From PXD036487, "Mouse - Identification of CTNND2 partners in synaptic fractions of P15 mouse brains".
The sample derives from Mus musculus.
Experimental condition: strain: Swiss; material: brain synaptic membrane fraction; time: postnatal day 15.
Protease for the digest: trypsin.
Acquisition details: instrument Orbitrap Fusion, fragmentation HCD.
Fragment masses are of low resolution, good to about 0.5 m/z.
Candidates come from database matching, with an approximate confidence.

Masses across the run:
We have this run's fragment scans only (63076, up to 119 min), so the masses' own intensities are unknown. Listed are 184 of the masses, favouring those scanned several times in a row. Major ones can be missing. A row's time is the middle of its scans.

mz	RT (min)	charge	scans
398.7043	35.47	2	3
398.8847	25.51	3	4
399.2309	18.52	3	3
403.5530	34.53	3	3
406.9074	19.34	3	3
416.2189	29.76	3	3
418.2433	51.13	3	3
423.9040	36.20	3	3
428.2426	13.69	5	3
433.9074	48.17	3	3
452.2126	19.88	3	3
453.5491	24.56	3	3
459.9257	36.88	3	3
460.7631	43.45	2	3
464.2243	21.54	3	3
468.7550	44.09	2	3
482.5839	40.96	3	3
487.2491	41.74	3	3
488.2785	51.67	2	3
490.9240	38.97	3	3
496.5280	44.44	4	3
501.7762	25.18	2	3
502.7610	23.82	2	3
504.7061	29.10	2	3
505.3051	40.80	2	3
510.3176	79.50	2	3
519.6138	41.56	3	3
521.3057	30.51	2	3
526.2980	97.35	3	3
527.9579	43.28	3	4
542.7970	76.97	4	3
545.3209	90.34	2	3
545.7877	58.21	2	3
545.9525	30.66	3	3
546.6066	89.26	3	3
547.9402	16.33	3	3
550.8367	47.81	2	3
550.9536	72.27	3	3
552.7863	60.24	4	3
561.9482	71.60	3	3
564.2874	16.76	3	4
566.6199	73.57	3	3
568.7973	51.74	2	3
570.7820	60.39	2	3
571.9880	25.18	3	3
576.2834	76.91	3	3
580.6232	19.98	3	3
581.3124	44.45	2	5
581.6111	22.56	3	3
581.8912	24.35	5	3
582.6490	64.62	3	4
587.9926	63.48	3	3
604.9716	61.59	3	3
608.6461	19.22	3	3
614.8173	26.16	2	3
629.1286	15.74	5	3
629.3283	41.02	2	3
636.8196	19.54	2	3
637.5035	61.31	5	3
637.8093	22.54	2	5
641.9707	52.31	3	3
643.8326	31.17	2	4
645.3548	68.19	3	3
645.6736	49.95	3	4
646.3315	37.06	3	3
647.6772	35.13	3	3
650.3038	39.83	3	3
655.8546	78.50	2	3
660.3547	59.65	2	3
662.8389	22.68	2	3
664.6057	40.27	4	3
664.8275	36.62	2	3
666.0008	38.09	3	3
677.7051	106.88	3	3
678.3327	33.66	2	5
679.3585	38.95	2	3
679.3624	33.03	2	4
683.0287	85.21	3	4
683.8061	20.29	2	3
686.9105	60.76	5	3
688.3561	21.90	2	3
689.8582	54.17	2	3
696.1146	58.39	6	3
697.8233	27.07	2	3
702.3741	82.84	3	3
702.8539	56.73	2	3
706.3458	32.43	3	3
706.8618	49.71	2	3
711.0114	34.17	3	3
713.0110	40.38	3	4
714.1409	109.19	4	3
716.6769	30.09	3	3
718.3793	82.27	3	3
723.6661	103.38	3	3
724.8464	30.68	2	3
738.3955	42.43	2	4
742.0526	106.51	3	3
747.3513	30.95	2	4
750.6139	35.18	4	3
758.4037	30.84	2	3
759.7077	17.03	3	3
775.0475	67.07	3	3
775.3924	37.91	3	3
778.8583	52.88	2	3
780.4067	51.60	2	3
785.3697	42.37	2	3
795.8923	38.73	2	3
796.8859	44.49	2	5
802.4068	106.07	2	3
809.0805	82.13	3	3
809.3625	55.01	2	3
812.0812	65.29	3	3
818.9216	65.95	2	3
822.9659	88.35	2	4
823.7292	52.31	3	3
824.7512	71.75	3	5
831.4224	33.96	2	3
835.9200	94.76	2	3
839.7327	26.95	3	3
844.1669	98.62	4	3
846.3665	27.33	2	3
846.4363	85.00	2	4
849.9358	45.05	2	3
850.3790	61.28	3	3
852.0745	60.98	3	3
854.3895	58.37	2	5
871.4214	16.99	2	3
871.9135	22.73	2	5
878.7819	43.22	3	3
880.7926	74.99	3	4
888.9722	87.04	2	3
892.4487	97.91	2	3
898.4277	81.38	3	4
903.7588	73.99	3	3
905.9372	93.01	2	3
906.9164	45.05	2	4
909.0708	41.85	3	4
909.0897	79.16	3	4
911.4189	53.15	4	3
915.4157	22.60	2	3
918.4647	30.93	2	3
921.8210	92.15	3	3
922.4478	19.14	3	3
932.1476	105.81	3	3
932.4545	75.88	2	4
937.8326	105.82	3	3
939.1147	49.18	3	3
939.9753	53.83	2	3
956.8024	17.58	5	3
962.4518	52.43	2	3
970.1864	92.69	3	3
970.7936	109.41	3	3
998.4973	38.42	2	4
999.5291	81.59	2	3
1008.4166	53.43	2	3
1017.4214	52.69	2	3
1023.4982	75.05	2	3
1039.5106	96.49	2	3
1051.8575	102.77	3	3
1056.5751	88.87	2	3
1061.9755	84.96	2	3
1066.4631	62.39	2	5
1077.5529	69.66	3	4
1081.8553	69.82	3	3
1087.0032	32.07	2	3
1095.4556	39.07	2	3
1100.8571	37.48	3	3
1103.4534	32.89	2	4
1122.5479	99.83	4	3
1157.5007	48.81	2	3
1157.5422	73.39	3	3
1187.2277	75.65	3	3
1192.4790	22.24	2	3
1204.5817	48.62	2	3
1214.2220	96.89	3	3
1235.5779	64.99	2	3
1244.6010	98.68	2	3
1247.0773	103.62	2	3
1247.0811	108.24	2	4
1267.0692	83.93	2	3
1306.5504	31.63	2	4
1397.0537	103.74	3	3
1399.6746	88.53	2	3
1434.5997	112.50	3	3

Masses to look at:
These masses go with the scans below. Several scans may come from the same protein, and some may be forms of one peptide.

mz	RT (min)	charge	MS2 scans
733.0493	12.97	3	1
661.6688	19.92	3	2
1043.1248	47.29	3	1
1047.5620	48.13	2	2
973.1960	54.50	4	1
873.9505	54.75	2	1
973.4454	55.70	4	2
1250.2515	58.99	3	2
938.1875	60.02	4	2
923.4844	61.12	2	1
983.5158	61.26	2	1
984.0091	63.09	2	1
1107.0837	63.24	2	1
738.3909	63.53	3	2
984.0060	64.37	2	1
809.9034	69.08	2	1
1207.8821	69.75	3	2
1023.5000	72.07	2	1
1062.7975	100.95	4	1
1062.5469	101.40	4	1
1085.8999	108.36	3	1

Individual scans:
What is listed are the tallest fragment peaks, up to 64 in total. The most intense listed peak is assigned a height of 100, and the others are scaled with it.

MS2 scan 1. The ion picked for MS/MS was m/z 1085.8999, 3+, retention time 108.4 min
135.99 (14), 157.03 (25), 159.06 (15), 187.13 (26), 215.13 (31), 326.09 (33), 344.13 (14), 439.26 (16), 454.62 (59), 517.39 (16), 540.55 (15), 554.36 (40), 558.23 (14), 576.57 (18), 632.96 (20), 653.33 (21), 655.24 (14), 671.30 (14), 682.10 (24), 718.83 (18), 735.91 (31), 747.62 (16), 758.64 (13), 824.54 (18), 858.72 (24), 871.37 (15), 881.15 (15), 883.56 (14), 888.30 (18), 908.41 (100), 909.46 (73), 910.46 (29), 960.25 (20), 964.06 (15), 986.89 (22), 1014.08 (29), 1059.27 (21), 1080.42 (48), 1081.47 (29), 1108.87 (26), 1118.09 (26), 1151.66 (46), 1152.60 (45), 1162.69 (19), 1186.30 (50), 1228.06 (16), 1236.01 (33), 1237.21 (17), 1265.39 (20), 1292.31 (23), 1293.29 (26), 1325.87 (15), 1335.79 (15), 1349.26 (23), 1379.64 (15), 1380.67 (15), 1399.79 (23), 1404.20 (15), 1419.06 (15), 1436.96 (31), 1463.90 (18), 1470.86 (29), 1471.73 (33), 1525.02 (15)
Possible identities:
* TLLETLLVHSLDTPLDIDIAGDPEYERSK at M+2	99%
From: Protocadherin 1 (Pcdh1, F7BJK1)
Fragment matches:
  682.10 y5
  908.41 y7
  454.62 y7 2+
  1080.42 y9
  1151.66 y10
  576.57 y10 2+
  632.96 y11 2+
  1379.64 y12
  960.25 y17 2+
  1186.30 y21 2+
  1236.01 y22 2+
  1292.31 y23 2+
  1463.90 y26 2+
  1014.08 y27 3+
  215.13 b2
  558.23 b5
  671.30 b6
  883.56 b8
  554.36 b10 2+
  1335.79 b12
  1436.96 b13
  718.83 b13 2+
  439.26 b4-H2O
  653.33 b6-H2O
  758.64 b14-H2O 2+
  187.13 a2
  135.99 imm. Y
  1081.47 y9 isotope
  1380.67 y12 isotope

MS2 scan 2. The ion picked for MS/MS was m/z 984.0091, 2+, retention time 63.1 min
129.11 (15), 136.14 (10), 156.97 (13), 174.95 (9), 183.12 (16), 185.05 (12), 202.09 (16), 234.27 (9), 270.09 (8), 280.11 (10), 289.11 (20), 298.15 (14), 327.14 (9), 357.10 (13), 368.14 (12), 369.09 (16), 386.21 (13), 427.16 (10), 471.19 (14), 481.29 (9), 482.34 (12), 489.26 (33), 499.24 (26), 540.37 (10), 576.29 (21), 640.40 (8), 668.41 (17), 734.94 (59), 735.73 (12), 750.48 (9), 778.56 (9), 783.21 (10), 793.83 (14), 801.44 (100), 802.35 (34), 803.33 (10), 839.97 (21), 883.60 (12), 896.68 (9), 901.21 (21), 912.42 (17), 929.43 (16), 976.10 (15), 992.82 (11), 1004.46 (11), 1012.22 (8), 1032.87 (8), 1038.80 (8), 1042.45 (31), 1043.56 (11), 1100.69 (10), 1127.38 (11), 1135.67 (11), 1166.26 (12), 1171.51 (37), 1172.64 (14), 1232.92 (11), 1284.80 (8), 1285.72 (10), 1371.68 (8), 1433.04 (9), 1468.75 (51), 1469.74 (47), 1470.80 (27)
Possible identities:
* SNSPLPSIQ(+0.98)LQPQSPSASK	98%
From: Protocadherin 1 (Pcdh1, F7BJK1)
Fragment matches:
  234.27 y2
  489.26 y5
  576.29 y6
  801.44 y8
  929.43 y9
  1042.45 y10
  1171.51 y11
  1284.80 y12
  1371.68 y13
  1468.75 y14
  734.94 y14 2+
  839.97 y16 2+
  883.60 y17 2+
  202.09 b2
  289.11 b3
  386.21 b4
  499.24 b5
  129.11 y1-H2O
  912.42 y9-NH3
  185.05 b2-NH3
  368.14 b4-H2O
  369.09 b4-NH3
  481.29 b5-H2O
  482.34 b5-NH3
  471.19 a5 or y5-H2O
  802.35 y8 isotope
  1043.56 y10 isotope
  1172.64 y11 isotope
  1469.74 y14 isotope

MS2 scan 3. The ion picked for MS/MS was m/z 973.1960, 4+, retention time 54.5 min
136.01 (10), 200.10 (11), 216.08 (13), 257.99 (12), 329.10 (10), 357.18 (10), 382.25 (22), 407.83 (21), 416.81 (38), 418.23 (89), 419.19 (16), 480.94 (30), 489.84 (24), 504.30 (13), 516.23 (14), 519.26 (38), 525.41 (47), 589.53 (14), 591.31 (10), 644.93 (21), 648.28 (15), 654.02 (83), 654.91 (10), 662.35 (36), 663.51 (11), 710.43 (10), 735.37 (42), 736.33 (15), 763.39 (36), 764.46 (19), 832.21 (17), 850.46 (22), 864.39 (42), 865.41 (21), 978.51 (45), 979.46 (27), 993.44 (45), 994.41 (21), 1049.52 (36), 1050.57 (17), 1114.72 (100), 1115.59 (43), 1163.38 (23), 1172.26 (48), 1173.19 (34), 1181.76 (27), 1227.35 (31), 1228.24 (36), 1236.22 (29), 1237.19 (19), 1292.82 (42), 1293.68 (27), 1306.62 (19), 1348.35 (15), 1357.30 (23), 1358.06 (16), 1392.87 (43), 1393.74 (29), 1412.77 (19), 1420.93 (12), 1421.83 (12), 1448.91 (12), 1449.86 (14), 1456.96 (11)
Possible identities:
* RVTFSATSQAQELQDPSQHSYYDSGLEESETPSSK	99%
From: Protocadherin 1 (Pcdh1, F7BJK1)
Fragment matches:
  418.23 y4
  519.26 y5
  648.28 y6
  735.37 y7
  864.39 y8
  993.44 y9
  1114.72 y20 2+
  1172.26 y21 2+
  1236.22 y22 2+
  1292.82 y23 2+
  1357.30 y24 2+
  1420.93 y25 2+
  1456.96 y26 2+
  357.18 b3
  504.30 b4
  591.31 b5
  662.35 b6
  763.39 b7
  382.25 b7 2+
  850.46 b8
  978.51 b9
  489.84 b9 2+
  1049.52 b10
  525.41 b10 2+
  589.53 b11 2+
  1306.62 b12
  654.02 b12 2+
  710.43 b13 2+
  832.21 b15 2+
  1181.76 b21 2+
  1392.87 b25 2+
  216.08 y2-H2O
  136.01 imm. Y
  419.19 y4 isotope
  663.51 b6 isotope
  736.33 y7 isotope
  764.46 b7 isotope
  865.41 y8 isotope
  979.46 b9 isotope
  994.41 y9 isotope
  1050.57 b10 isotope

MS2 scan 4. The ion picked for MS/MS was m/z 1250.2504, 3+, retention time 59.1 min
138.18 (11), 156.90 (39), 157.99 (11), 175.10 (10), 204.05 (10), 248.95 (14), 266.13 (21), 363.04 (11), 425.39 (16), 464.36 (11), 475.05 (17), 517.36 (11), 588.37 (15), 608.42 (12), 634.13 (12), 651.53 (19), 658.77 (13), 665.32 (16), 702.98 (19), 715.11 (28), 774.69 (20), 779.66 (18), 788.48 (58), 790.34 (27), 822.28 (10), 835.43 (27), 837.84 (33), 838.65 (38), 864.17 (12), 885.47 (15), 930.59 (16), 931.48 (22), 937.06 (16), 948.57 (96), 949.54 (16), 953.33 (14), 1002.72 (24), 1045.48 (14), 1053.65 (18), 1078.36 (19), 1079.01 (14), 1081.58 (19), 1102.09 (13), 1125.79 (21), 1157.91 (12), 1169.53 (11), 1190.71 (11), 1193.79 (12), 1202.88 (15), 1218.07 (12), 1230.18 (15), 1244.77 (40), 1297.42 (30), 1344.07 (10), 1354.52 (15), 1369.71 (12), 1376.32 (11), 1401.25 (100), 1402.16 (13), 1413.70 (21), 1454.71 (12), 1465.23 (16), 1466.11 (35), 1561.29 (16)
Possible identities:
* KHQVVQDLPPANTFVGTGDTTSTGSEQYSDYSYR	99%
From: Protocadherin 1 (Pcdh1, F7BJK1)
Fragment matches:
  175.10 y1
  588.37 y4
  790.34 y6
  953.33 y7
  1081.58 y8
  1297.42 y10
  1354.52 y11
  1401.25 y26 2+
  266.13 b2
  835.43 b7
  948.57 b8
  475.05 b8 2+
  1045.48 b9
  715.11 b13 2+
  788.48 b14 2+
  837.84 b15 2+
  1053.65 b20 2+
  702.98 b20 3+
  931.48 b8-NH3
  930.59 y16 2+ or b8-H2O
  1218.07 b24-NH3 2+ or b24-H2O 2+
  949.54 b8 isotope

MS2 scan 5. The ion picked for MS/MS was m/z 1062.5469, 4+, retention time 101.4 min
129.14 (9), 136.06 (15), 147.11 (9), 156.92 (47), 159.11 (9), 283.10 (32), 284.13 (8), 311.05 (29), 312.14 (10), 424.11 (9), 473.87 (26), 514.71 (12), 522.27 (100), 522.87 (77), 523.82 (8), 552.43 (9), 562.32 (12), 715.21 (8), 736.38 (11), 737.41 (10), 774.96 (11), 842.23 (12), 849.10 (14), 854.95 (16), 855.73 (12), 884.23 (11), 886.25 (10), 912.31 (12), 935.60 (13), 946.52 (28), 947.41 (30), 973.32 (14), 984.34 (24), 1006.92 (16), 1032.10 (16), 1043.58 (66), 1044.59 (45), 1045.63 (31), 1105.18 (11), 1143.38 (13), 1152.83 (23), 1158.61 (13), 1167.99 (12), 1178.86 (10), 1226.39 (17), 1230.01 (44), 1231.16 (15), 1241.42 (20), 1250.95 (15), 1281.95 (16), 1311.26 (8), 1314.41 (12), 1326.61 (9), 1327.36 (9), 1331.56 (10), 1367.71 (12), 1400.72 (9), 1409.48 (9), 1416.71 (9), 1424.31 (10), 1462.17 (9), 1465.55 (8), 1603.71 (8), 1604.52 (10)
Possible identities:
* YFLQTTTPLDYEKVKDYTIEIVAVDSGNPPLSSTNSLK	90%
From: Protocadherin 1 (Pcdh1, F7BJK1)
Fragment matches:
  147.11 y1
  562.32 y5
  736.38 y7
  946.52 y9
  473.87 y9 2+
  1043.58 y10
  522.27 y10 2+
  1416.71 y14
  1152.83 y22 2+
  311.05 b2
  424.11 b3
  1281.95 b21 2+
  854.95 b21 3+
  1331.56 b22 2+
  1326.61 b11-NH3
  283.10 a2
  136.06 imm. Y
  1044.59 y10 isotope

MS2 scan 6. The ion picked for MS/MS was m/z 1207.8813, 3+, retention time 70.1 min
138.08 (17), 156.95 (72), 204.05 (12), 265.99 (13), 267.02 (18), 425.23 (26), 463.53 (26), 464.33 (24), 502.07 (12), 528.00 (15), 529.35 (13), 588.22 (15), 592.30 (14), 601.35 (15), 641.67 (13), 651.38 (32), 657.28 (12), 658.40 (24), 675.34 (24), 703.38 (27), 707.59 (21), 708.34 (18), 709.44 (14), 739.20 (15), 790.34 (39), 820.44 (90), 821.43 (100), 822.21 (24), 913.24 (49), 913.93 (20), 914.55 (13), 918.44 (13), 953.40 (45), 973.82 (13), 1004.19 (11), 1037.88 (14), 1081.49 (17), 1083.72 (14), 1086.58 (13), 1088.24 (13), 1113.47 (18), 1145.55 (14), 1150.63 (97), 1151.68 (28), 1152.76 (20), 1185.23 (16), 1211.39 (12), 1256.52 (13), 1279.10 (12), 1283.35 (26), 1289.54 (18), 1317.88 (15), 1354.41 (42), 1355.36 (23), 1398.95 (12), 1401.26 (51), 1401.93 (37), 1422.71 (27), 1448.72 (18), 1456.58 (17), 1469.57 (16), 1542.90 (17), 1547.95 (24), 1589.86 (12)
Compared with scan 4, the neutral mass is about 127.11 Da lighter. The peaks in common include that scan's y4, y6, y7, y8, y11 and y26 2+. Moved by the same mass, divided by the ion's charge: scan 4's b8 to 821.43 (b7 here), b9 to 918.44 (b8 here), b13 2+ to 651.38 (b12 2+ here).
Possible identities:
* HQVVQ(+0.98)DLPPANTFVGTGDTTSTGSEQYSDYSYR	65%
* HQ(+0.98)VVQDLPPANTFVGTGDTTSTGSEQYSDYSYR	15%
Too few site-determining ions to place the modification firmly.
From: Protocadherin 1 (Pcdh1, F7BJK1), if the peptide is right
Fragment matches, assuming the first:
  425.23 y3
  588.22 y4
  703.38 y5
  790.34 y6
  953.40 y7
  1081.49 y8
  1354.41 y11
  1037.88 y19 2+
  1211.39 y22 2+
  1401.26 y26 2+
  265.99 b2
  821.43 b7
  918.44 b8
  1086.58 b10
  651.38 b12 2+
  1448.72 b13
  1355.36 y11 isotope

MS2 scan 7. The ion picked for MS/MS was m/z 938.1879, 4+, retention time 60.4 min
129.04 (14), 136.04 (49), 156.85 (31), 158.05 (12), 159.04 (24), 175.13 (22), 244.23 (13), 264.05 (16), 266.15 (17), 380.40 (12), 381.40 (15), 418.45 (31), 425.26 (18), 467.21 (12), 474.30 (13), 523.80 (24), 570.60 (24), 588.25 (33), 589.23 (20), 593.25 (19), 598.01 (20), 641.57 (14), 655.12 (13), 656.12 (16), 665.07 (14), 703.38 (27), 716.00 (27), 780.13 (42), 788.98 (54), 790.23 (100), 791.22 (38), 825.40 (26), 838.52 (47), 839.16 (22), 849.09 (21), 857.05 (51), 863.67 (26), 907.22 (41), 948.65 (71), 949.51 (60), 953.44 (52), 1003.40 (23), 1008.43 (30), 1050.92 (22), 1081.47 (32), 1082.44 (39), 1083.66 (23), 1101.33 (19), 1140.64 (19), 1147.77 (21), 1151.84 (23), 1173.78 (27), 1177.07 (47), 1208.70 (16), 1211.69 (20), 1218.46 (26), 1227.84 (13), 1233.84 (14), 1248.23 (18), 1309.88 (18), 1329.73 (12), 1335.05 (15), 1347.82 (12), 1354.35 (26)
Relative to scan 4, this peptide measures about 0.99 Da heavier. The peaks in common include that scan's b2, b14 2+, y1, y4, y6, y7 and y8.
Possible identities:
* KHQ(+0.98)VVQDLPPANTFVGTGDTTSTGSEQYSDYSYR	50%
* KHQVVQ(+0.98)DLPPANTFVGTGDTTSTGSEQYSDYSYR	20%
* KHQVVQDLPPAN(+0.98)TFVGTGDTTSTGSEQYSDYSYR	20%
Too few site-determining ions to place the modification firmly.
From: Protocadherin 1 (Pcdh1, F7BJK1)
Fragment matches, assuming the first:
  175.13 y1
  425.26 y3
  588.25 y4
  790.23 y6
  953.44 y7
  1081.47 y8
  1211.69 y22 2+
  266.15 b2
  593.25 b5
  523.80 b9 2+
  665.07 b12 2+
  788.98 b14 2+
  838.52 b15 2+
  1003.40 b19 2+
  1335.05 b26 2+
  703.38 y5 or b6-H2O
  136.04 imm. Y
  791.22 y6 isotope

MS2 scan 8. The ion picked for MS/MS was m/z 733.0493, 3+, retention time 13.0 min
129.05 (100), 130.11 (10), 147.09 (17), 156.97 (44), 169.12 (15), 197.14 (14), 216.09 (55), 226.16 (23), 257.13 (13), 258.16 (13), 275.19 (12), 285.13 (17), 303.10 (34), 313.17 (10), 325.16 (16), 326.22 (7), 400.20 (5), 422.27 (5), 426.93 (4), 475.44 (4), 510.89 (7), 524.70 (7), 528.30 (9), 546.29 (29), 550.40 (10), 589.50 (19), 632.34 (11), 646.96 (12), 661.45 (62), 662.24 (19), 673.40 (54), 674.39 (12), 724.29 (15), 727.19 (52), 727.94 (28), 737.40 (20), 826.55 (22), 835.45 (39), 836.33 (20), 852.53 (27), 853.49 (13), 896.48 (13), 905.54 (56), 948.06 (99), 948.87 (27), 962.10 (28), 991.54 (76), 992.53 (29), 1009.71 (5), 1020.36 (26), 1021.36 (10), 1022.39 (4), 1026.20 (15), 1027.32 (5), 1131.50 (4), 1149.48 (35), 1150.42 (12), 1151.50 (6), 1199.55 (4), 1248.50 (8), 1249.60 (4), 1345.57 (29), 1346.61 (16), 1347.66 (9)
Possible identities:
* SKSPKPVKPVEDEDDTGLQK	99%
From: Protocadherin 1 (Pcdh1, F7BJK1)
Fragment matches:
  147.09 y1
  275.19 y2
  546.29 y5
  1020.36 y9
  510.89 y9 2+
  1149.48 y10
  1248.50 y11
  1345.57 y12
  673.40 y12 2+
  737.40 y13 2+
  835.45 y15 2+
  948.06 y17 2+
  632.34 y17 3+
  991.54 y18 2+
  216.09 b2
  303.10 b3
  400.20 b4
  528.30 b5
  313.17 b6 2+
  724.29 b7
  852.53 b8
  426.93 b8 2+
  475.44 b9 2+
  524.70 b10 2+
  589.50 b11 2+
  646.96 b12 2+
  962.10 b18 2+
  1026.20 b19 2+
  129.05 y1-H2O
  257.13 y2-H2O
  1131.50 y10-H2O
  285.13 b3-H2O
  896.48 b17-H2O 2+
  661.45 y6 or y18 3+
  826.55 b15 2+ or y15-H2O 2+
  905.54 b17 2+ or y8
  727.19 precursor-H2O 3+
  853.49 b8 isotope
  1021.36 y9 isotope
  1150.42 y10 isotope
  1249.60 y11 isotope
  1346.61 y12 isotope

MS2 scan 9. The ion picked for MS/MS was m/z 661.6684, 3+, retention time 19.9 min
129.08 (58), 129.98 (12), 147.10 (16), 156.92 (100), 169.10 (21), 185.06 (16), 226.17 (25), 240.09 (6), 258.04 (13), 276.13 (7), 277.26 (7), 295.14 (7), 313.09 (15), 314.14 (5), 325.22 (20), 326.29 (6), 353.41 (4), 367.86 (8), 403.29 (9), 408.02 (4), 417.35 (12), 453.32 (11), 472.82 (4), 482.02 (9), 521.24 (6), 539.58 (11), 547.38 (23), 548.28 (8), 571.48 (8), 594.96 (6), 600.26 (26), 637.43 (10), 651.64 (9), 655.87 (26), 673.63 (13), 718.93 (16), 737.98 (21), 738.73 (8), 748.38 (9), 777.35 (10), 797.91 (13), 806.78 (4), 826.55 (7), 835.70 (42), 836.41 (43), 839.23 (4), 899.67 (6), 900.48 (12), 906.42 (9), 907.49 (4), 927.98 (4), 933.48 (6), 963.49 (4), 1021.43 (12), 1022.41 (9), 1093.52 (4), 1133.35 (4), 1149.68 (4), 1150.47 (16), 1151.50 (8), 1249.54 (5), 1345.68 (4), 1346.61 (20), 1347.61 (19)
Compared with scan 8, the neutral mass is about 214.14 Da lighter. The peaks in common include scan 8's y1, y12 2+ and y15 2+. Moved by the same mass, divided by the ion's charge: that scan's b10 2+ to 417.35 (b8 2+ here), b11 2+ to 482.02 (b9 2+ here), b12 2+ to 539.58 (b10 2+ here).
Possible identities:
* SPKPVKPVEDEDDTGLQ(+0.98)K	99%
From: Protocadherin 1 (Pcdh1, F7BJK1)
Fragment matches:
  147.10 y1
  276.13 y2
  547.38 y5
  777.35 y7
  906.42 y8
  1021.43 y9
  1150.47 y10
  1249.54 y11
  1346.61 y12
  673.63 y12 2+
  737.98 y13 2+
  835.70 y15 2+
  600.26 y16 3+
  185.06 b2
  313.09 b3
  637.43 b6
  367.86 b7 2+
  417.35 b8 2+
  482.02 b9 2+
  539.58 b10 2+
  718.93 b13 2+
  797.91 b15 2+
  129.08 y1-H2O
  258.04 y2-H2O
  1133.35 y10-NH3
  295.14 b3-H2O
  472.82 b9-H2O 2+
  156.92 b3 2+ or a2
  655.87 precursor-H2O 3+
  548.28 y5 isotope
  907.49 y8 isotope
  1022.41 y9 isotope
  1151.50 y10 isotope
  1347.61 y12 isotope

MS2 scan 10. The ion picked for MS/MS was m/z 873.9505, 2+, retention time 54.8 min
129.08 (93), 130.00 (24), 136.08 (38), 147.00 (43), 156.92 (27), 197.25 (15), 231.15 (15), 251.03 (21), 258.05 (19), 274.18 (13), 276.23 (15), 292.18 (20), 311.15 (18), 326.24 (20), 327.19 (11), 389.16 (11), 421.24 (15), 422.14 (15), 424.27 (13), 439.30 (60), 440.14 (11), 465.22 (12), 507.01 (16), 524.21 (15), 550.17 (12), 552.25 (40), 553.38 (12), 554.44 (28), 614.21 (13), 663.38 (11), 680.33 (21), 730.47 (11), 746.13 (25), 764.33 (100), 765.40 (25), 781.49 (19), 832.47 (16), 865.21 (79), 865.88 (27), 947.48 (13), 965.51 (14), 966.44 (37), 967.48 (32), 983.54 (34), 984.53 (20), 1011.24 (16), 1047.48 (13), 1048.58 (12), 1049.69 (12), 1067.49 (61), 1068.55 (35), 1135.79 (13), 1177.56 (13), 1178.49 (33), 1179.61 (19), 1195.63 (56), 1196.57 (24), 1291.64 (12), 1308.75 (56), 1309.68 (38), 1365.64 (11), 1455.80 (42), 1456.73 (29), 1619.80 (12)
Possible identities:
* KYFLQTTTPLDYEK	99%
From: Protocadherin 1 (Pcdh1, F7BJK1)
Fragment matches:
  147.00 y1
  276.23 y2
  554.44 y4
  764.33 y6
  966.44 y8
  1067.49 y9
  1195.63 y10
  1308.75 y11
  1455.80 y12
  292.18 b2
  552.25 b4
  680.33 b5
  781.49 b6
  983.54 b8
  129.08 y1-H2O
  1177.56 y10-H2O
  274.18 b2-H2O
  663.38 b5-NH3
  965.51 b8-H2O
  421.24 b3-H2O or y3-H2O
  422.14 b3-NH3 or y3-NH3
  439.30 y3 or b3
  1291.64 b11-NH3 or y11-NH3
  865.21 precursor-H2O 2+
  136.08 imm. Y
  553.38 b4 isotope
  765.40 y6 isotope
  984.53 b8 isotope
  1068.55 y9 isotope
  1196.57 y10 isotope
  1309.68 y11 isotope
  1456.73 y12 isotope

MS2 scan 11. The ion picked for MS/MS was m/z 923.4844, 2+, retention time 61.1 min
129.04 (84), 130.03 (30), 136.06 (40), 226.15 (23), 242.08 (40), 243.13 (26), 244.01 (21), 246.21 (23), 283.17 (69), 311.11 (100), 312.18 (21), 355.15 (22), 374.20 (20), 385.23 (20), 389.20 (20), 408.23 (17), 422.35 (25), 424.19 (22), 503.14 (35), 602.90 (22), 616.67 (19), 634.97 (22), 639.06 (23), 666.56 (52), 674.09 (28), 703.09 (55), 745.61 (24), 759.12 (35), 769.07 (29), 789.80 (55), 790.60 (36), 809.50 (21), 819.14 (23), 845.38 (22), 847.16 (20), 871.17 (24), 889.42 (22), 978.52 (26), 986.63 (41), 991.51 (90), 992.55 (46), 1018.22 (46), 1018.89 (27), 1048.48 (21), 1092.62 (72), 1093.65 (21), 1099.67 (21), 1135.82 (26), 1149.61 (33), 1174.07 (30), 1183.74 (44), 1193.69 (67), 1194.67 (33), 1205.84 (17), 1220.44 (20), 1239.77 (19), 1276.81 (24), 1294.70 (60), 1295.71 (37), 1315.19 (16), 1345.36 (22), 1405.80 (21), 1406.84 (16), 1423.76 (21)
Possible identities:
* YFLQTTTPLDYEKVK	99%
From: Protocadherin 1 (Pcdh1, F7BJK1)
Fragment matches:
  246.21 y2
  374.20 y3
  503.14 y4
  666.56 y5
  991.51 y8
  1092.62 y9
  1193.69 y10
  1294.70 y11
  311.11 b2
  424.19 b3
  129.04 y1-H2O
  1405.80 y12-NH3
  1048.48 b9-NH3
  283.17 a2
  992.55 y8 isotope
  1093.65 y9 isotope
  1194.67 y10 isotope
  1295.71 y11 isotope
  1406.84 y12-NH3 isotope

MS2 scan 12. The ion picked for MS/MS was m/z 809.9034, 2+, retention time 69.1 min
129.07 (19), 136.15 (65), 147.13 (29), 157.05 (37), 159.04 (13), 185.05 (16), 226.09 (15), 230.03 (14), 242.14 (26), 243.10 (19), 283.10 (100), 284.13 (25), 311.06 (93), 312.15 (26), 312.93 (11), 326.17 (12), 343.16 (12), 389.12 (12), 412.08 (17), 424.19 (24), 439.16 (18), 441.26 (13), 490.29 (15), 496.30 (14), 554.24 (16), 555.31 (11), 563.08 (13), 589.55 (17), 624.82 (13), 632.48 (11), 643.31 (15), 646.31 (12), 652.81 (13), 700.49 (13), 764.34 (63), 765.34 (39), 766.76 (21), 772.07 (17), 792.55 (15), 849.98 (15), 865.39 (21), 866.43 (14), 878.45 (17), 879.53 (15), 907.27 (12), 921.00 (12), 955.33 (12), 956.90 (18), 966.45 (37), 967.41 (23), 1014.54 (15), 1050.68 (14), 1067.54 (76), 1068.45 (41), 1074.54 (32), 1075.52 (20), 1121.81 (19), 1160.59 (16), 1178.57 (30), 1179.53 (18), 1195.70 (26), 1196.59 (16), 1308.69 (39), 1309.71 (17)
Compared with scan 10, the neutral mass is about 128.09 Da lighter. The peaks in common include scan 10's y1, y4, y6, y8, y9, y10 and y11. Moved by the same mass: scan 10's b4 to 424.19 (b3 here).
Possible identities:
* YFLQTTTPLDYEK	99%
From: Protocadherin 1 (Pcdh1, F7BJK1)
Fragment matches:
  147.13 y1
  439.16 y3
  554.24 y4
  764.34 y6
  865.39 y7
  966.45 y8
  1067.54 y9
  1195.70 y10
  1308.69 y11
  311.06 b2
  424.19 b3
  129.07 y1-H2O
  1178.57 y10-NH3
  283.10 a2
  765.34 y6 isotope
  866.43 y7 isotope
  967.41 y8 isotope
  1068.45 y9 isotope
  1179.53 y10-NH3 isotope
  1196.59 y10 isotope
  1309.71 y11 isotope

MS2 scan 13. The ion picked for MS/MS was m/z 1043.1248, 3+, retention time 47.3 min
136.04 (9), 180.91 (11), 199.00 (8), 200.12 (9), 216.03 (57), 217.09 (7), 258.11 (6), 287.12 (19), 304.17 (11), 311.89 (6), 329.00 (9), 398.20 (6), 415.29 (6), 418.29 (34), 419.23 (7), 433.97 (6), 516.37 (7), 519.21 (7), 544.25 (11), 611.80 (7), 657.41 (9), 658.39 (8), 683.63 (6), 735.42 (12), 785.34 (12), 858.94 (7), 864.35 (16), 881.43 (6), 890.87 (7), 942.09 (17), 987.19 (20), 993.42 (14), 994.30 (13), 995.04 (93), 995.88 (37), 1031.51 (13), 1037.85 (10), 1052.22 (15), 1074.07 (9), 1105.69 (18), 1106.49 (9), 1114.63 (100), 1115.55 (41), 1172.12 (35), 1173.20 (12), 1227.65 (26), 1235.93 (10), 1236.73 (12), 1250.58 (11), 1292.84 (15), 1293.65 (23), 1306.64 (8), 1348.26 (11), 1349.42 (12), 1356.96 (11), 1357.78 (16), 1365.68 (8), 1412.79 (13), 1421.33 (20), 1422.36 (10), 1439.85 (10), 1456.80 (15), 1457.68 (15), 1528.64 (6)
Against scan 3, the neutral mass is about 762.40 Da lighter. The peaks in common include that scan's y9, y20 2+, y21 2+, y22 2+, y23 2+, y24 2+, y25 2+ and y26 2+. Shifted by that mass: scan 3's b9 to 216.03 (b2 here), b10 to 287.12 (b3 here), b12 to 544.25 (b5 here).
Possible identities:
* SQAQELQDPSQHSYYDSGLEESETPSSK	99%
From: Protocadherin 1 (Pcdh1, F7BJK1)
Fragment matches:
  418.29 y4
  519.21 y5
  735.42 y7
  864.35 y8
  993.42 y9
  1106.49 y10
  1250.58 y12
  1365.68 y13
  683.63 y13 2+
  1528.64 y14
  1114.63 y20 2+
  1172.12 y21 2+
  1235.93 y22 2+
  1292.84 y23 2+
  1356.96 y24 2+
  1421.33 y25 2+
  1456.80 y26 2+
  216.03 b2
  287.12 b3
  415.29 b4
  544.25 b5
  657.41 b6
  785.34 b7
  304.17 y3-NH3
  1105.69 y20-H2O 2+
  1348.26 y24-H2O 2+
  398.20 b4-NH3
  516.37 a5
  136.04 imm. Y
  419.23 y4 isotope

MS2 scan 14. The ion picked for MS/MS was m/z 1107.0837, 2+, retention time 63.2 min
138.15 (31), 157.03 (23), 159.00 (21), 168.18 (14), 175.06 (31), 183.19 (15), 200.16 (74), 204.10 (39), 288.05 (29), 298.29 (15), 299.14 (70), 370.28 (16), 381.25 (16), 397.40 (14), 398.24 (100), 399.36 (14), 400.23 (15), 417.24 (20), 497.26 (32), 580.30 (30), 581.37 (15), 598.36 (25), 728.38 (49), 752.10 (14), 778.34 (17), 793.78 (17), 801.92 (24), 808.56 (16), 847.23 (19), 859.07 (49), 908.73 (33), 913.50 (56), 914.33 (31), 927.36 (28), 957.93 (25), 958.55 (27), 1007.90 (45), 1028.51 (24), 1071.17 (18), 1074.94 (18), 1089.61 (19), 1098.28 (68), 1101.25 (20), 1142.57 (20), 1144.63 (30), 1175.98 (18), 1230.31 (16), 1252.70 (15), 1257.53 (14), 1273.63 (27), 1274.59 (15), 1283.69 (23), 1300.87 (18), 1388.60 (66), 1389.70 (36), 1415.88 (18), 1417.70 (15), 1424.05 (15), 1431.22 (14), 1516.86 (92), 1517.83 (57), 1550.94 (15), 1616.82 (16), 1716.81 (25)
Possible identities:
* AQVVVTVKDMNDNAPTIEIR	99%
From: Protocadherin 1 (Pcdh1, F7BJK1)
Fragment matches:
  175.06 y1
  288.05 y2
  417.24 y3
  728.38 y6
  913.50 y8
  1028.51 y9
  1142.57 y10
  1273.63 y11
  1388.60 y12
  1516.86 y13
  1716.81 y15
  859.07 y15 2+
  908.73 y16 2+
  957.93 y17 2+
  1007.90 y18 2+
  200.16 b2
  299.14 b3
  398.24 b4
  497.26 b5
  598.36 b6
  157.03 y1-H2O
  400.23 y3-NH3
  183.19 b2-NH3
  381.25 b4-NH3
  580.30 b6-H2O
  1283.69 b12-NH3
  370.28 a4
  808.56 b8-NH3 or y14 2+
  1098.28 precursor-H2O 2+
  399.36 b4 isotope
  914.33 y8 isotope
  1274.59 y11 isotope
  1389.70 y12 isotope
  1517.83 y13 isotope

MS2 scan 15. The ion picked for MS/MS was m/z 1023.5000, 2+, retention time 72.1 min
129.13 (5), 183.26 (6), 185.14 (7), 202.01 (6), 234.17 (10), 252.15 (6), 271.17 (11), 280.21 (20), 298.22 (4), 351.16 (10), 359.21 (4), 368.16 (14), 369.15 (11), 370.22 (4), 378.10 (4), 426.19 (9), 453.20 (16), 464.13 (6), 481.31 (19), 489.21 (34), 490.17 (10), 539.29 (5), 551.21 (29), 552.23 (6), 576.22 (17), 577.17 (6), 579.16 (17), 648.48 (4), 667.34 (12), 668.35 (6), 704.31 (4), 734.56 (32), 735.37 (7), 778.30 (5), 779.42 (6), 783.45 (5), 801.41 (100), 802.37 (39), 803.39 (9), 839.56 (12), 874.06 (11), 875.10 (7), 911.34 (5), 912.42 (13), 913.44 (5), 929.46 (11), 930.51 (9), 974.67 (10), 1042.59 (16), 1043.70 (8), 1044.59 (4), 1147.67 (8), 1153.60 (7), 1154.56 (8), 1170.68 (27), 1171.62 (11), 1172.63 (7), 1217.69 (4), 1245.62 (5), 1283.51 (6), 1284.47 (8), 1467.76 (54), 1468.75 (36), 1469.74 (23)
Compared with scan 2, the neutral mass is about 78.98 Da heavier. Shared peaks include that scan's y2, y5, y6, y8, y9, y10, y14 2+ and y16 2+.
Possible identities:
* SNS(+79.97)PLPSIQLQPQSPSASK	95%
From: Protocadherin 1 (Pcdh1, F7BJK1)
Fragment matches:
  234.17 y2
  489.21 y5
  576.22 y6
  704.31 y7
  801.41 y8
  929.46 y9
  1042.59 y10
  1170.68 y11
  1467.76 y14
  734.56 y14 2+
  839.56 y16 2+
  202.01 b2
  579.16 b5
  1245.62 b11
  129.13 y1-H2O
  783.45 y8-H2O
  911.34 y9-H2O
  912.42 y9-NH3
  1153.60 y11-NH3
  874.06 y17-H3PO4 2+
  185.14 b2-NH3
  271.17 b3-H3PO4
  351.16 b3-H2O
  368.16 b4-H3PO4
  481.31 b5-H3PO4
  778.30 b8-H3PO4
  1147.67 b11-H3PO4
  551.21 a5
  974.67 precursor-H3PO4 2+
  490.17 y5 isotope
  577.17 y6 isotope
  802.37 y8 isotope
  913.44 y9-NH3 isotope
  1043.70 y10 isotope
  1171.62 y11 isotope
  1468.75 y14 isotope

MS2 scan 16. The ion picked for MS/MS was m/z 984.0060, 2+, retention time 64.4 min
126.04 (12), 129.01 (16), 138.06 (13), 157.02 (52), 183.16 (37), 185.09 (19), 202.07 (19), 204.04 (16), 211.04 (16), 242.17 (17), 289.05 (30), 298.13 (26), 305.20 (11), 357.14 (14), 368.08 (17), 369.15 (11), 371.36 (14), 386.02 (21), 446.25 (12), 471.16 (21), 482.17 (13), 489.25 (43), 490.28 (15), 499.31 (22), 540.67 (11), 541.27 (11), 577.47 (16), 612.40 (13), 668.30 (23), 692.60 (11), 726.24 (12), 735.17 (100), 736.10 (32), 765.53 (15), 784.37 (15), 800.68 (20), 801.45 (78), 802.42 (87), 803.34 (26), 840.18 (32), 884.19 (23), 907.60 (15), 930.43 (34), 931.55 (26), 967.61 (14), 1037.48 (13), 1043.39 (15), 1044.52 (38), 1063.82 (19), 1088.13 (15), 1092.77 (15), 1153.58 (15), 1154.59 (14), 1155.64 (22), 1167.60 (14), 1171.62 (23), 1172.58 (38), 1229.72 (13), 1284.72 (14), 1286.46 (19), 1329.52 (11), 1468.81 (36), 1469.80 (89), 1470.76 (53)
The same precursor as scan 2. A modification may sit on another residue here, which would move the fragments between the two sites. The peaks in common include scan 2's b5, y5, y8, y11, y12, y14, y14 2+ and y16 2+.
Possible identities:
* SNSPLPSIQLQ(+0.98)PQSPSASK	70%
* SNSPLPSIQLQPQ(+0.98)SPSASK	20%
Too few site-determining ions to place the modification firmly.
From: Protocadherin 1 (Pcdh1, F7BJK1)
Fragment matches, assuming the first:
  305.20 y3
  489.25 y5
  801.45 y8
  930.43 y9
  1043.39 y10
  1171.62 y11
  1284.72 y12
  1468.81 y14
  735.17 y14 2+
  840.18 y16 2+
  202.07 b2
  289.05 b3
  386.02 b4
  499.31 b5
  1037.48 b10
  129.01 y1-H2O
  784.37 y8-NH3
  1153.58 y11-H2O
  577.47 y11-H2O 2+
  185.09 b2-NH3
  368.08 b4-H2O
  482.17 b5-NH3
  490.28 y5 isotope

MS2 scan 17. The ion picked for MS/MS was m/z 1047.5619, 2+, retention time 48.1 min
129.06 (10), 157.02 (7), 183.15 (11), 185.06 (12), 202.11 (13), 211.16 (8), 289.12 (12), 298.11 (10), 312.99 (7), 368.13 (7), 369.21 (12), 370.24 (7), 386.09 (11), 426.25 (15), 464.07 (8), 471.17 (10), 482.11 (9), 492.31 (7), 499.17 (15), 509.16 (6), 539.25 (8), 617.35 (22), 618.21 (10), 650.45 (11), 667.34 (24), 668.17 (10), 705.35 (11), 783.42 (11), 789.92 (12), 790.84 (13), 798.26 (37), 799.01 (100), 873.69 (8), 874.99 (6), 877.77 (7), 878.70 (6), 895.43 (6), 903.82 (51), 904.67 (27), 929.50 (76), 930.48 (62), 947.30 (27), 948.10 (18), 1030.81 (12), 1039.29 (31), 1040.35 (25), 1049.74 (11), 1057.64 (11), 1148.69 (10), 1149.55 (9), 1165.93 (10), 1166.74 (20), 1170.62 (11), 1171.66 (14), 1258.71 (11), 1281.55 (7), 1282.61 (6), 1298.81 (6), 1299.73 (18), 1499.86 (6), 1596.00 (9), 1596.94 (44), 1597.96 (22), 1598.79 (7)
Relative to scan 2, this peptide measures about 127.11 Da heavier. The peaks in common include scan 2's b2, b3, b4 and b5. Moved by the same mass, divided by the ion's charge: that scan's y11 to 1298.81 (y12 here), y14 to 1596.00 (y15 here), y14 2+ to 798.26 (y15 2+ here), y16 2+ to 903.82 (y17 2+ here), y17 2+ to 947.30 (y18 2+ here).
Possible identities:
* SNSPLPSIQLQPQSPSASKK	90%
From: Protocadherin 1 (Pcdh1, F7BJK1)
Fragment matches:
  617.35 y6
  929.50 y9
  1057.64 y10
  1170.62 y11
  1298.81 y12
  1596.00 y15
  798.26 y15 2+
  903.82 y17 2+
  947.30 y18 2+
  202.11 b2
  289.12 b3
  386.09 b4
  499.17 b5
  129.06 y1-H2O
  1281.55 y12-NH3
  185.06 b2-NH3
  368.13 b4-H2O
  369.21 b4-NH3
  482.11 b5-NH3
  1148.69 b11-NH3
  471.17 a5
  618.21 y6 isotope
  1149.55 b11-NH3 isotope
  1282.61 y12-NH3 isotope

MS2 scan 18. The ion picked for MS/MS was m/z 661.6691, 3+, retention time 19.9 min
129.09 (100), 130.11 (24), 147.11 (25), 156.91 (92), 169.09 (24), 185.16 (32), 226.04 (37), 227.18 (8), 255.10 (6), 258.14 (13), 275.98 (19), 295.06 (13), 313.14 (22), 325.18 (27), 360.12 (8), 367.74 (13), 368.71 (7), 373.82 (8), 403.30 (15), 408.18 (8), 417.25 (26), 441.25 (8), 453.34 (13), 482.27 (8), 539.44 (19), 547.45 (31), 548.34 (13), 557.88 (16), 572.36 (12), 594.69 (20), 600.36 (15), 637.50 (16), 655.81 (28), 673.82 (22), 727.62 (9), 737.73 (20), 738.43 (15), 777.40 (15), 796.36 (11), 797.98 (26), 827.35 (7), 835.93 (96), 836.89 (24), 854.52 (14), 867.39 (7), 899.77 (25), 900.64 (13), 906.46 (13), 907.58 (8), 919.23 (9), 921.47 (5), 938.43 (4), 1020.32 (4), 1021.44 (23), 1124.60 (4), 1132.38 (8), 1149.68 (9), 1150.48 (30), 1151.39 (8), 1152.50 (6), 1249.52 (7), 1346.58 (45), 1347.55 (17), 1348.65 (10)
The same precursor as scan 9 and at about the same time. The peaks in common include that scan's y9, y10, y11, y12, y12 2+, y13 2+, y15 2+ and y16 3+.
Possible identities:
* SPKPVKPVEDEDDTGLQ(+0.98)K	98%
From: Protocadherin 1 (Pcdh1, F7BJK1)
Fragment matches:
  147.11 y1
  547.45 y5
  777.40 y7
  906.46 y8
  1021.44 y9
  1150.48 y10
  1249.52 y11
  1346.58 y12
  673.82 y12 2+
  737.73 y13 2+
  835.93 y15 2+
  557.88 y15 3+
  899.77 y16 2+
  600.36 y16 3+
  185.16 b2
  313.14 b3
  255.10 b5 2+
  637.50 b6
  367.74 b7 2+
  417.25 b8 2+
  482.27 b9 2+
  539.44 b10 2+
  360.12 b10 3+
  441.25 b12 3+
  797.98 b15 2+
  854.52 b16 2+
  919.23 b17 2+
  129.09 y1-H2O
  258.14 y2-H2O
  156.91 b3 2+ or a2
  655.81 precursor-H2O 3+
  548.34 y5 isotope
  907.58 y8 isotope
  1151.39 y10 isotope
  1347.55 y12 isotope

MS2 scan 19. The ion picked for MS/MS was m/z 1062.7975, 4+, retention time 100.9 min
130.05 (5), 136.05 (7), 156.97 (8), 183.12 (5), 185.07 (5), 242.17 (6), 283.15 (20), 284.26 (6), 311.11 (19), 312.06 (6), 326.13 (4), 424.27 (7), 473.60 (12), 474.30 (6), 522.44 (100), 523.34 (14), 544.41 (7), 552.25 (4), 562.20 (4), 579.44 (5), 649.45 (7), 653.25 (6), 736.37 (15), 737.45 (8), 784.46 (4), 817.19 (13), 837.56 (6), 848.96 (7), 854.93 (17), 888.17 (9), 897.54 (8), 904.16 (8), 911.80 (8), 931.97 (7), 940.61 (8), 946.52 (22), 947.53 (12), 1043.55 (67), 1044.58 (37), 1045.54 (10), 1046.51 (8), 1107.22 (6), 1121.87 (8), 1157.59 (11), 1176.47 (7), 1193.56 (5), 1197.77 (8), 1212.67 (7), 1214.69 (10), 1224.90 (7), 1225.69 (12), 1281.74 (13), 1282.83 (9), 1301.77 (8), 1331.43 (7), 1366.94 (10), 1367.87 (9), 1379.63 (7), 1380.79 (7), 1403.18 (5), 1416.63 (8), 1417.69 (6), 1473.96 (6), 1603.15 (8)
Possible identities:
* YFLQTTTPLDYEKVKDYTIEIVAVDSGNPPLSSTNSLK at M+1	99%
From: Protocadherin 1 (Pcdh1, F7BJK1)
Fragment matches:
  562.20 y5
  649.45 y6
  736.37 y7
  946.52 y9
  473.60 y9 2+
  1043.55 y10
  522.44 y10 2+
  1157.59 y11
  579.44 y11 2+
  1214.69 y12
  1301.77 y13
  1416.63 y14
  311.11 b2
  424.27 b3
  552.25 b4
  653.25 b5
  817.19 b20 3+
  1281.74 b21 2+
  854.93 b21 3+
  1331.43 b22 2+
  888.17 b22 3+
  1366.94 b23 2+
  1473.96 b25 2+
  130.05 y1-NH3
  242.17 y2-H2O
  283.15 a2
  737.45 y7 isotope
  947.53 y9 isotope
  1044.58 y10 isotope
  1417.69 y14 isotope

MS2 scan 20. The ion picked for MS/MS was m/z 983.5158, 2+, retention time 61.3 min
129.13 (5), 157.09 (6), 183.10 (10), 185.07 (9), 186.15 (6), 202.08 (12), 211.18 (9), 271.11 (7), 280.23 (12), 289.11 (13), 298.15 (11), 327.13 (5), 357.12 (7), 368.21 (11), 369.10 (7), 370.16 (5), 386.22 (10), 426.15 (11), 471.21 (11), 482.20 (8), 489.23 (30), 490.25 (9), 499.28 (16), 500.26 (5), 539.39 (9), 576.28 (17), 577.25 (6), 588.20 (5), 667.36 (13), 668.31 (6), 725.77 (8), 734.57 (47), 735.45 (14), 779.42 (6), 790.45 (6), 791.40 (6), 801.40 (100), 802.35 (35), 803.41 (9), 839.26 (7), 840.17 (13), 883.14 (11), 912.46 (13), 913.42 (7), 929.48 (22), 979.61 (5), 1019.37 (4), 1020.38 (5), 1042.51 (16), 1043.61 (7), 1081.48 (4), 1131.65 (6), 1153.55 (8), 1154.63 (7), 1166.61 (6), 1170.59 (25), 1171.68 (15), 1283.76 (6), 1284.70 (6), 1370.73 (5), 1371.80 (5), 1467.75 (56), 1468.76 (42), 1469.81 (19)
Relative to scan 2, this peptide measures about 0.99 Da lighter. The peaks in common include scan 2's b5, y5, y6, y8, y9, y10, y14 2+ and y17 2+.
Possible identities:
* SNSPLPSIQLQPQSPSASK	99%
From: Protocadherin 1 (Pcdh1, F7BJK1)
Fragment matches:
  489.23 y5
  576.28 y6
  801.40 y8
  929.48 y9
  1042.51 y10
  1170.59 y11
  1283.76 y12
  1370.73 y13
  1467.75 y14
  734.57 y14 2+
  883.14 y17 2+
  202.08 b2
  289.11 b3
  386.22 b4
  499.28 b5
  129.13 y1-H2O
  912.46 y9-NH3
  1153.55 y11-NH3
  185.07 b2-NH3
  271.11 b3-H2O
  368.21 b4-H2O
  482.20 b5-NH3
  779.42 b8-NH3
  1020.38 b10-NH3
  471.21 a5 or y5-H2O
  490.25 y5 isotope
  500.26 b5 isotope
  577.25 y6 isotope
  802.35 y8 isotope
  913.42 y9-NH3 isotope
  1043.61 y10 isotope
  1154.63 y11-NH3 isotope
  1171.68 y11 isotope
  1284.70 y12 isotope
  1371.80 y13 isotope
  1468.76 y14 isotope

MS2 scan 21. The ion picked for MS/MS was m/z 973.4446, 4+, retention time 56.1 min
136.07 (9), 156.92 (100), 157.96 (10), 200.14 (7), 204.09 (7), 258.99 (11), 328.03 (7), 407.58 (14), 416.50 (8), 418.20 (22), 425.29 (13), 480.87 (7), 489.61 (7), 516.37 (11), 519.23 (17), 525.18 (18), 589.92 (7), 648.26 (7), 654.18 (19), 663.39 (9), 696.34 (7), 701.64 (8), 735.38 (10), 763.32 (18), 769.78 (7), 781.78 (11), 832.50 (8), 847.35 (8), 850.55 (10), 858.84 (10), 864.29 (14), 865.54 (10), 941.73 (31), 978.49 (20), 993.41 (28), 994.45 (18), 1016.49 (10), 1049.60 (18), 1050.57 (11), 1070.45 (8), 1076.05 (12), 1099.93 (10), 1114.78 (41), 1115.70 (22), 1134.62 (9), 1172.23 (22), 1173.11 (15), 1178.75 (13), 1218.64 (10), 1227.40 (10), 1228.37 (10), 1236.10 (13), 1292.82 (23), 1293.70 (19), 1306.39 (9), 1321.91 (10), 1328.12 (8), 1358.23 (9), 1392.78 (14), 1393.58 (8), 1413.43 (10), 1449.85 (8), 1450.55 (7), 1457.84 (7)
Possible identities:
* RVTFSATSQAQELQDPSQHSYYDSGLEESETPSSK at M+1	80%
* RVTFSATSQAQ(+0.98)ELQDPSQHSYYDSGLEESETPSSK	5%
Either deamidation, or the instrument picked a heavier isotope.
From: Protocadherin 1 (Pcdh1, F7BJK1)
Fragment matches, assuming the first:
  418.20 y4
  519.23 y5
  648.26 y6
  864.29 y8
  993.41 y9
  1114.78 y20 2+
  1172.23 y21 2+
  781.78 y21 3+
  1236.10 y22 2+
  1292.82 y23 2+
  1178.75 y32 3+
  763.32 b7
  850.55 b8
  978.49 b9
  489.61 b9 2+
  1049.60 b10
  525.18 b10 2+
  1099.93 b20 2+
  1392.78 b25 2+
  847.35 y8-NH3
  941.73 y25-H2O 3+
  735.38 y7 or a7
  136.07 imm. Y
  994.45 y9 isotope
  1050.57 b10 isotope

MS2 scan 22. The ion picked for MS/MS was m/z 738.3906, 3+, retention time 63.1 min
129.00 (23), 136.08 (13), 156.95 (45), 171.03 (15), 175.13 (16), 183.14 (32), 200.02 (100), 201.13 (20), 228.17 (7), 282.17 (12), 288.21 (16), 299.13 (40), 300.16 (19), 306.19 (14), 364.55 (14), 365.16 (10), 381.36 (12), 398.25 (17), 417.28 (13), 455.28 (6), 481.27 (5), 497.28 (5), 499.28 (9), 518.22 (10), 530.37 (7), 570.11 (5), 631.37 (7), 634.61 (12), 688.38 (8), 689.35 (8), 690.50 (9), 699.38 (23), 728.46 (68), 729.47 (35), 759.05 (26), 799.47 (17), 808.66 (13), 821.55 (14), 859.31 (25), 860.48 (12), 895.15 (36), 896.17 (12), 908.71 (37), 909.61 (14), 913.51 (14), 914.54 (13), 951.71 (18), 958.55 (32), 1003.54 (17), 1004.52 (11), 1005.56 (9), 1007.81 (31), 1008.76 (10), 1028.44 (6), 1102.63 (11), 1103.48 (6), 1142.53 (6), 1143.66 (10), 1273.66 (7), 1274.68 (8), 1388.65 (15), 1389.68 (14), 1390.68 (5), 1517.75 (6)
The same neutral mass as scan 14, in a different charge state and at about the same time. Shared peaks include that scan's y8, y9, y10, y11, y12, y15 2+, y16 2+ and y18 2+.
Possible identities:
* AQVVVTVKDMNDNAPTIEIR	99%
From: Protocadherin 1 (Pcdh1, F7BJK1)
Fragment matches:
  175.13 y1
  288.21 y2
  417.28 y3
  530.37 y4
  631.37 y5
  728.46 y6
  799.47 y7
  913.51 y8
  1028.44 y9
  1142.53 y10
  1273.66 y11
  1388.65 y12
  759.05 y13 2+
  808.66 y14 2+
  859.31 y15 2+
  908.71 y16 2+
  1007.81 y18 2+
  200.02 b2
  299.13 b3
  398.25 b4
  497.28 b5
  183.14 b2-NH3
  282.17 b3-NH3
  729.47 y6 isotope
  1389.68 y12 isotope

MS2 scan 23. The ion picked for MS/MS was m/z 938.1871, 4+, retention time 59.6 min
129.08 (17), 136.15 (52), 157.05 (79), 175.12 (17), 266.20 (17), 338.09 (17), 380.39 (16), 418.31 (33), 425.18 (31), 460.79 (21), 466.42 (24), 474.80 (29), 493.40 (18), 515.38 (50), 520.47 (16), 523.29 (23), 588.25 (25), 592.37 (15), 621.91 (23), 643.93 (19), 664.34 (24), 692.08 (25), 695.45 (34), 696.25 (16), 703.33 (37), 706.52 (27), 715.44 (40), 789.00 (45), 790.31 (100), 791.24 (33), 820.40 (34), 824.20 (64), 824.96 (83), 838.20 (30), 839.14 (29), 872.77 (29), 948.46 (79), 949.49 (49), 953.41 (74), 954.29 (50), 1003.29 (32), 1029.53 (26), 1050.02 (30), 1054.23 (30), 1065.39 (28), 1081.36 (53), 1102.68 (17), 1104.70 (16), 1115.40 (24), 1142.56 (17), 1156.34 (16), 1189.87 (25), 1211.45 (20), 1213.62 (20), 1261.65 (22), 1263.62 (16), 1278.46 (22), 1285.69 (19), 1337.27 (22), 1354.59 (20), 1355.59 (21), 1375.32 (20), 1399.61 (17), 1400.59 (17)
Relative to scan 4, the neutral mass is about 0.99 Da heavier. Shared peaks include scan 4's b8 2+, b13 2+, y1, y4, y6, y7, y8 and y11.
Possible identities:
* KHQVVQDLPPAN(+0.98)TFVGTGDTTSTGSEQYSDYSYR	75%
* KHQVVQDLPPANTFVGTGDTTSTGSEQYSDYSYR at M+1	5%
Either deamidation, or the instrument picked a heavier isotope.
From: Protocadherin 1 (Pcdh1, F7BJK1), if the peptide is right
Fragment matches, assuming the first:
  175.12 y1
  338.09 y2
  425.18 y3
  588.25 y4
  703.33 y5
  790.31 y6
  953.41 y7
  1081.36 y8
  1354.59 y11
  872.77 y15 2+
  1211.45 y22 2+
  266.20 b2
  493.40 b4
  592.37 b5
  418.31 b7 2+
  948.46 b8
  474.80 b8 2+
  523.29 b9 2+
  1142.56 b10
  1213.62 b11
  715.44 b13 2+
  789.00 b14 2+
  1003.29 b19 2+
  1054.23 b20 2+
  1104.70 b21 2+
  1399.61 b27 2+
  157.05 y1-H2O
  1261.65 b25-H2O 2+
  136.15 imm. Y
  791.24 y6 isotope
  949.49 b8 isotope
  954.29 y7 isotope

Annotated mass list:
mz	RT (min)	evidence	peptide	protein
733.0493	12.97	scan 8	SKSPKPVKPVEDEDDTGLQK	Pcdh1
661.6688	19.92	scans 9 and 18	SPKPVKPVEDEDDTGLQ(+0.98)K	Pcdh1
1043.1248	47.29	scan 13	SQAQELQDPSQHSYYDSGLEESETPSSK	Pcdh1
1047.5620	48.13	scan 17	SNSPLPSIQLQPQSPSASKK	Pcdh1
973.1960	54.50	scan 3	RVTFSATSQAQELQDPSQHSYYDSGLEESETPSSK	Pcdh1
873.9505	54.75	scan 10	KYFLQTTTPLDYEK	Pcdh1
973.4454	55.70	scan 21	RVTFSATSQAQELQDPSQHSYYDSGLEESETPSSK at M+1 (uncertain)	Pcdh1
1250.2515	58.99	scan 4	KHQVVQDLPPANTFVGTGDTTSTGSEQYSDYSYR	Pcdh1
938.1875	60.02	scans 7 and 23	KHQVVQDLPPAN(+0.98)TFVGTGDTTSTGSEQYSDYSYR (uncertain)	Pcdh1, if the peptide is right
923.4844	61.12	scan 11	YFLQTTTPLDYEKVK	Pcdh1
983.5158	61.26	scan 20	SNSPLPSIQLQPQSPSASK	Pcdh1
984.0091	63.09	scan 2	SNSPLPSIQ(+0.98)LQPQSPSASK	Pcdh1
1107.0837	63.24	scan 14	AQVVVTVKDMNDNAPTIEIR	Pcdh1
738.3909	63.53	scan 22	AQVVVTVKDMNDNAPTIEIR	Pcdh1
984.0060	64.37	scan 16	SNSPLPSIQLQ(+0.98)PQSPSASK (site uncertain)	Pcdh1
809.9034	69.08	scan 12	YFLQTTTPLDYEK	Pcdh1
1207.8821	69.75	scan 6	HQVVQ(+0.98)DLPPANTFVGTGDTTSTGSEQYSDYSYR (uncertain)	Pcdh1, if the peptide is right
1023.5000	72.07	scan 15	SNS(+79.97)PLPSIQLQPQSPSASK	Pcdh1
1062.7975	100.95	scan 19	YFLQTTTPLDYEKVKDYTIEIVAVDSGNPPLSSTNSLK at M+1	Pcdh1
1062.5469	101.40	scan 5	YFLQTTTPLDYEKVKDYTIEIVAVDSGNPPLSSTNSLK	Pcdh1
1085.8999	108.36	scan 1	TLLETLLVHSLDTPLDIDIAGDPEYERSK at M+2	Pcdh1

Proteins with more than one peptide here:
- Scans 1, 2, 3, 4, 5, 7, 8, 9, 10, 11, 12, 13, 14, 15, 16, 17, 18, 19, 20, 21 and 22: 13 peptides of Protocadherin 1 (Pcdh1, F7BJK1). These scans cover residues 210-229, 294-332, 659-687, 755-774, 810-862 and 877-911 of its 1077 residues. Scans 6 and 23 may belong here too.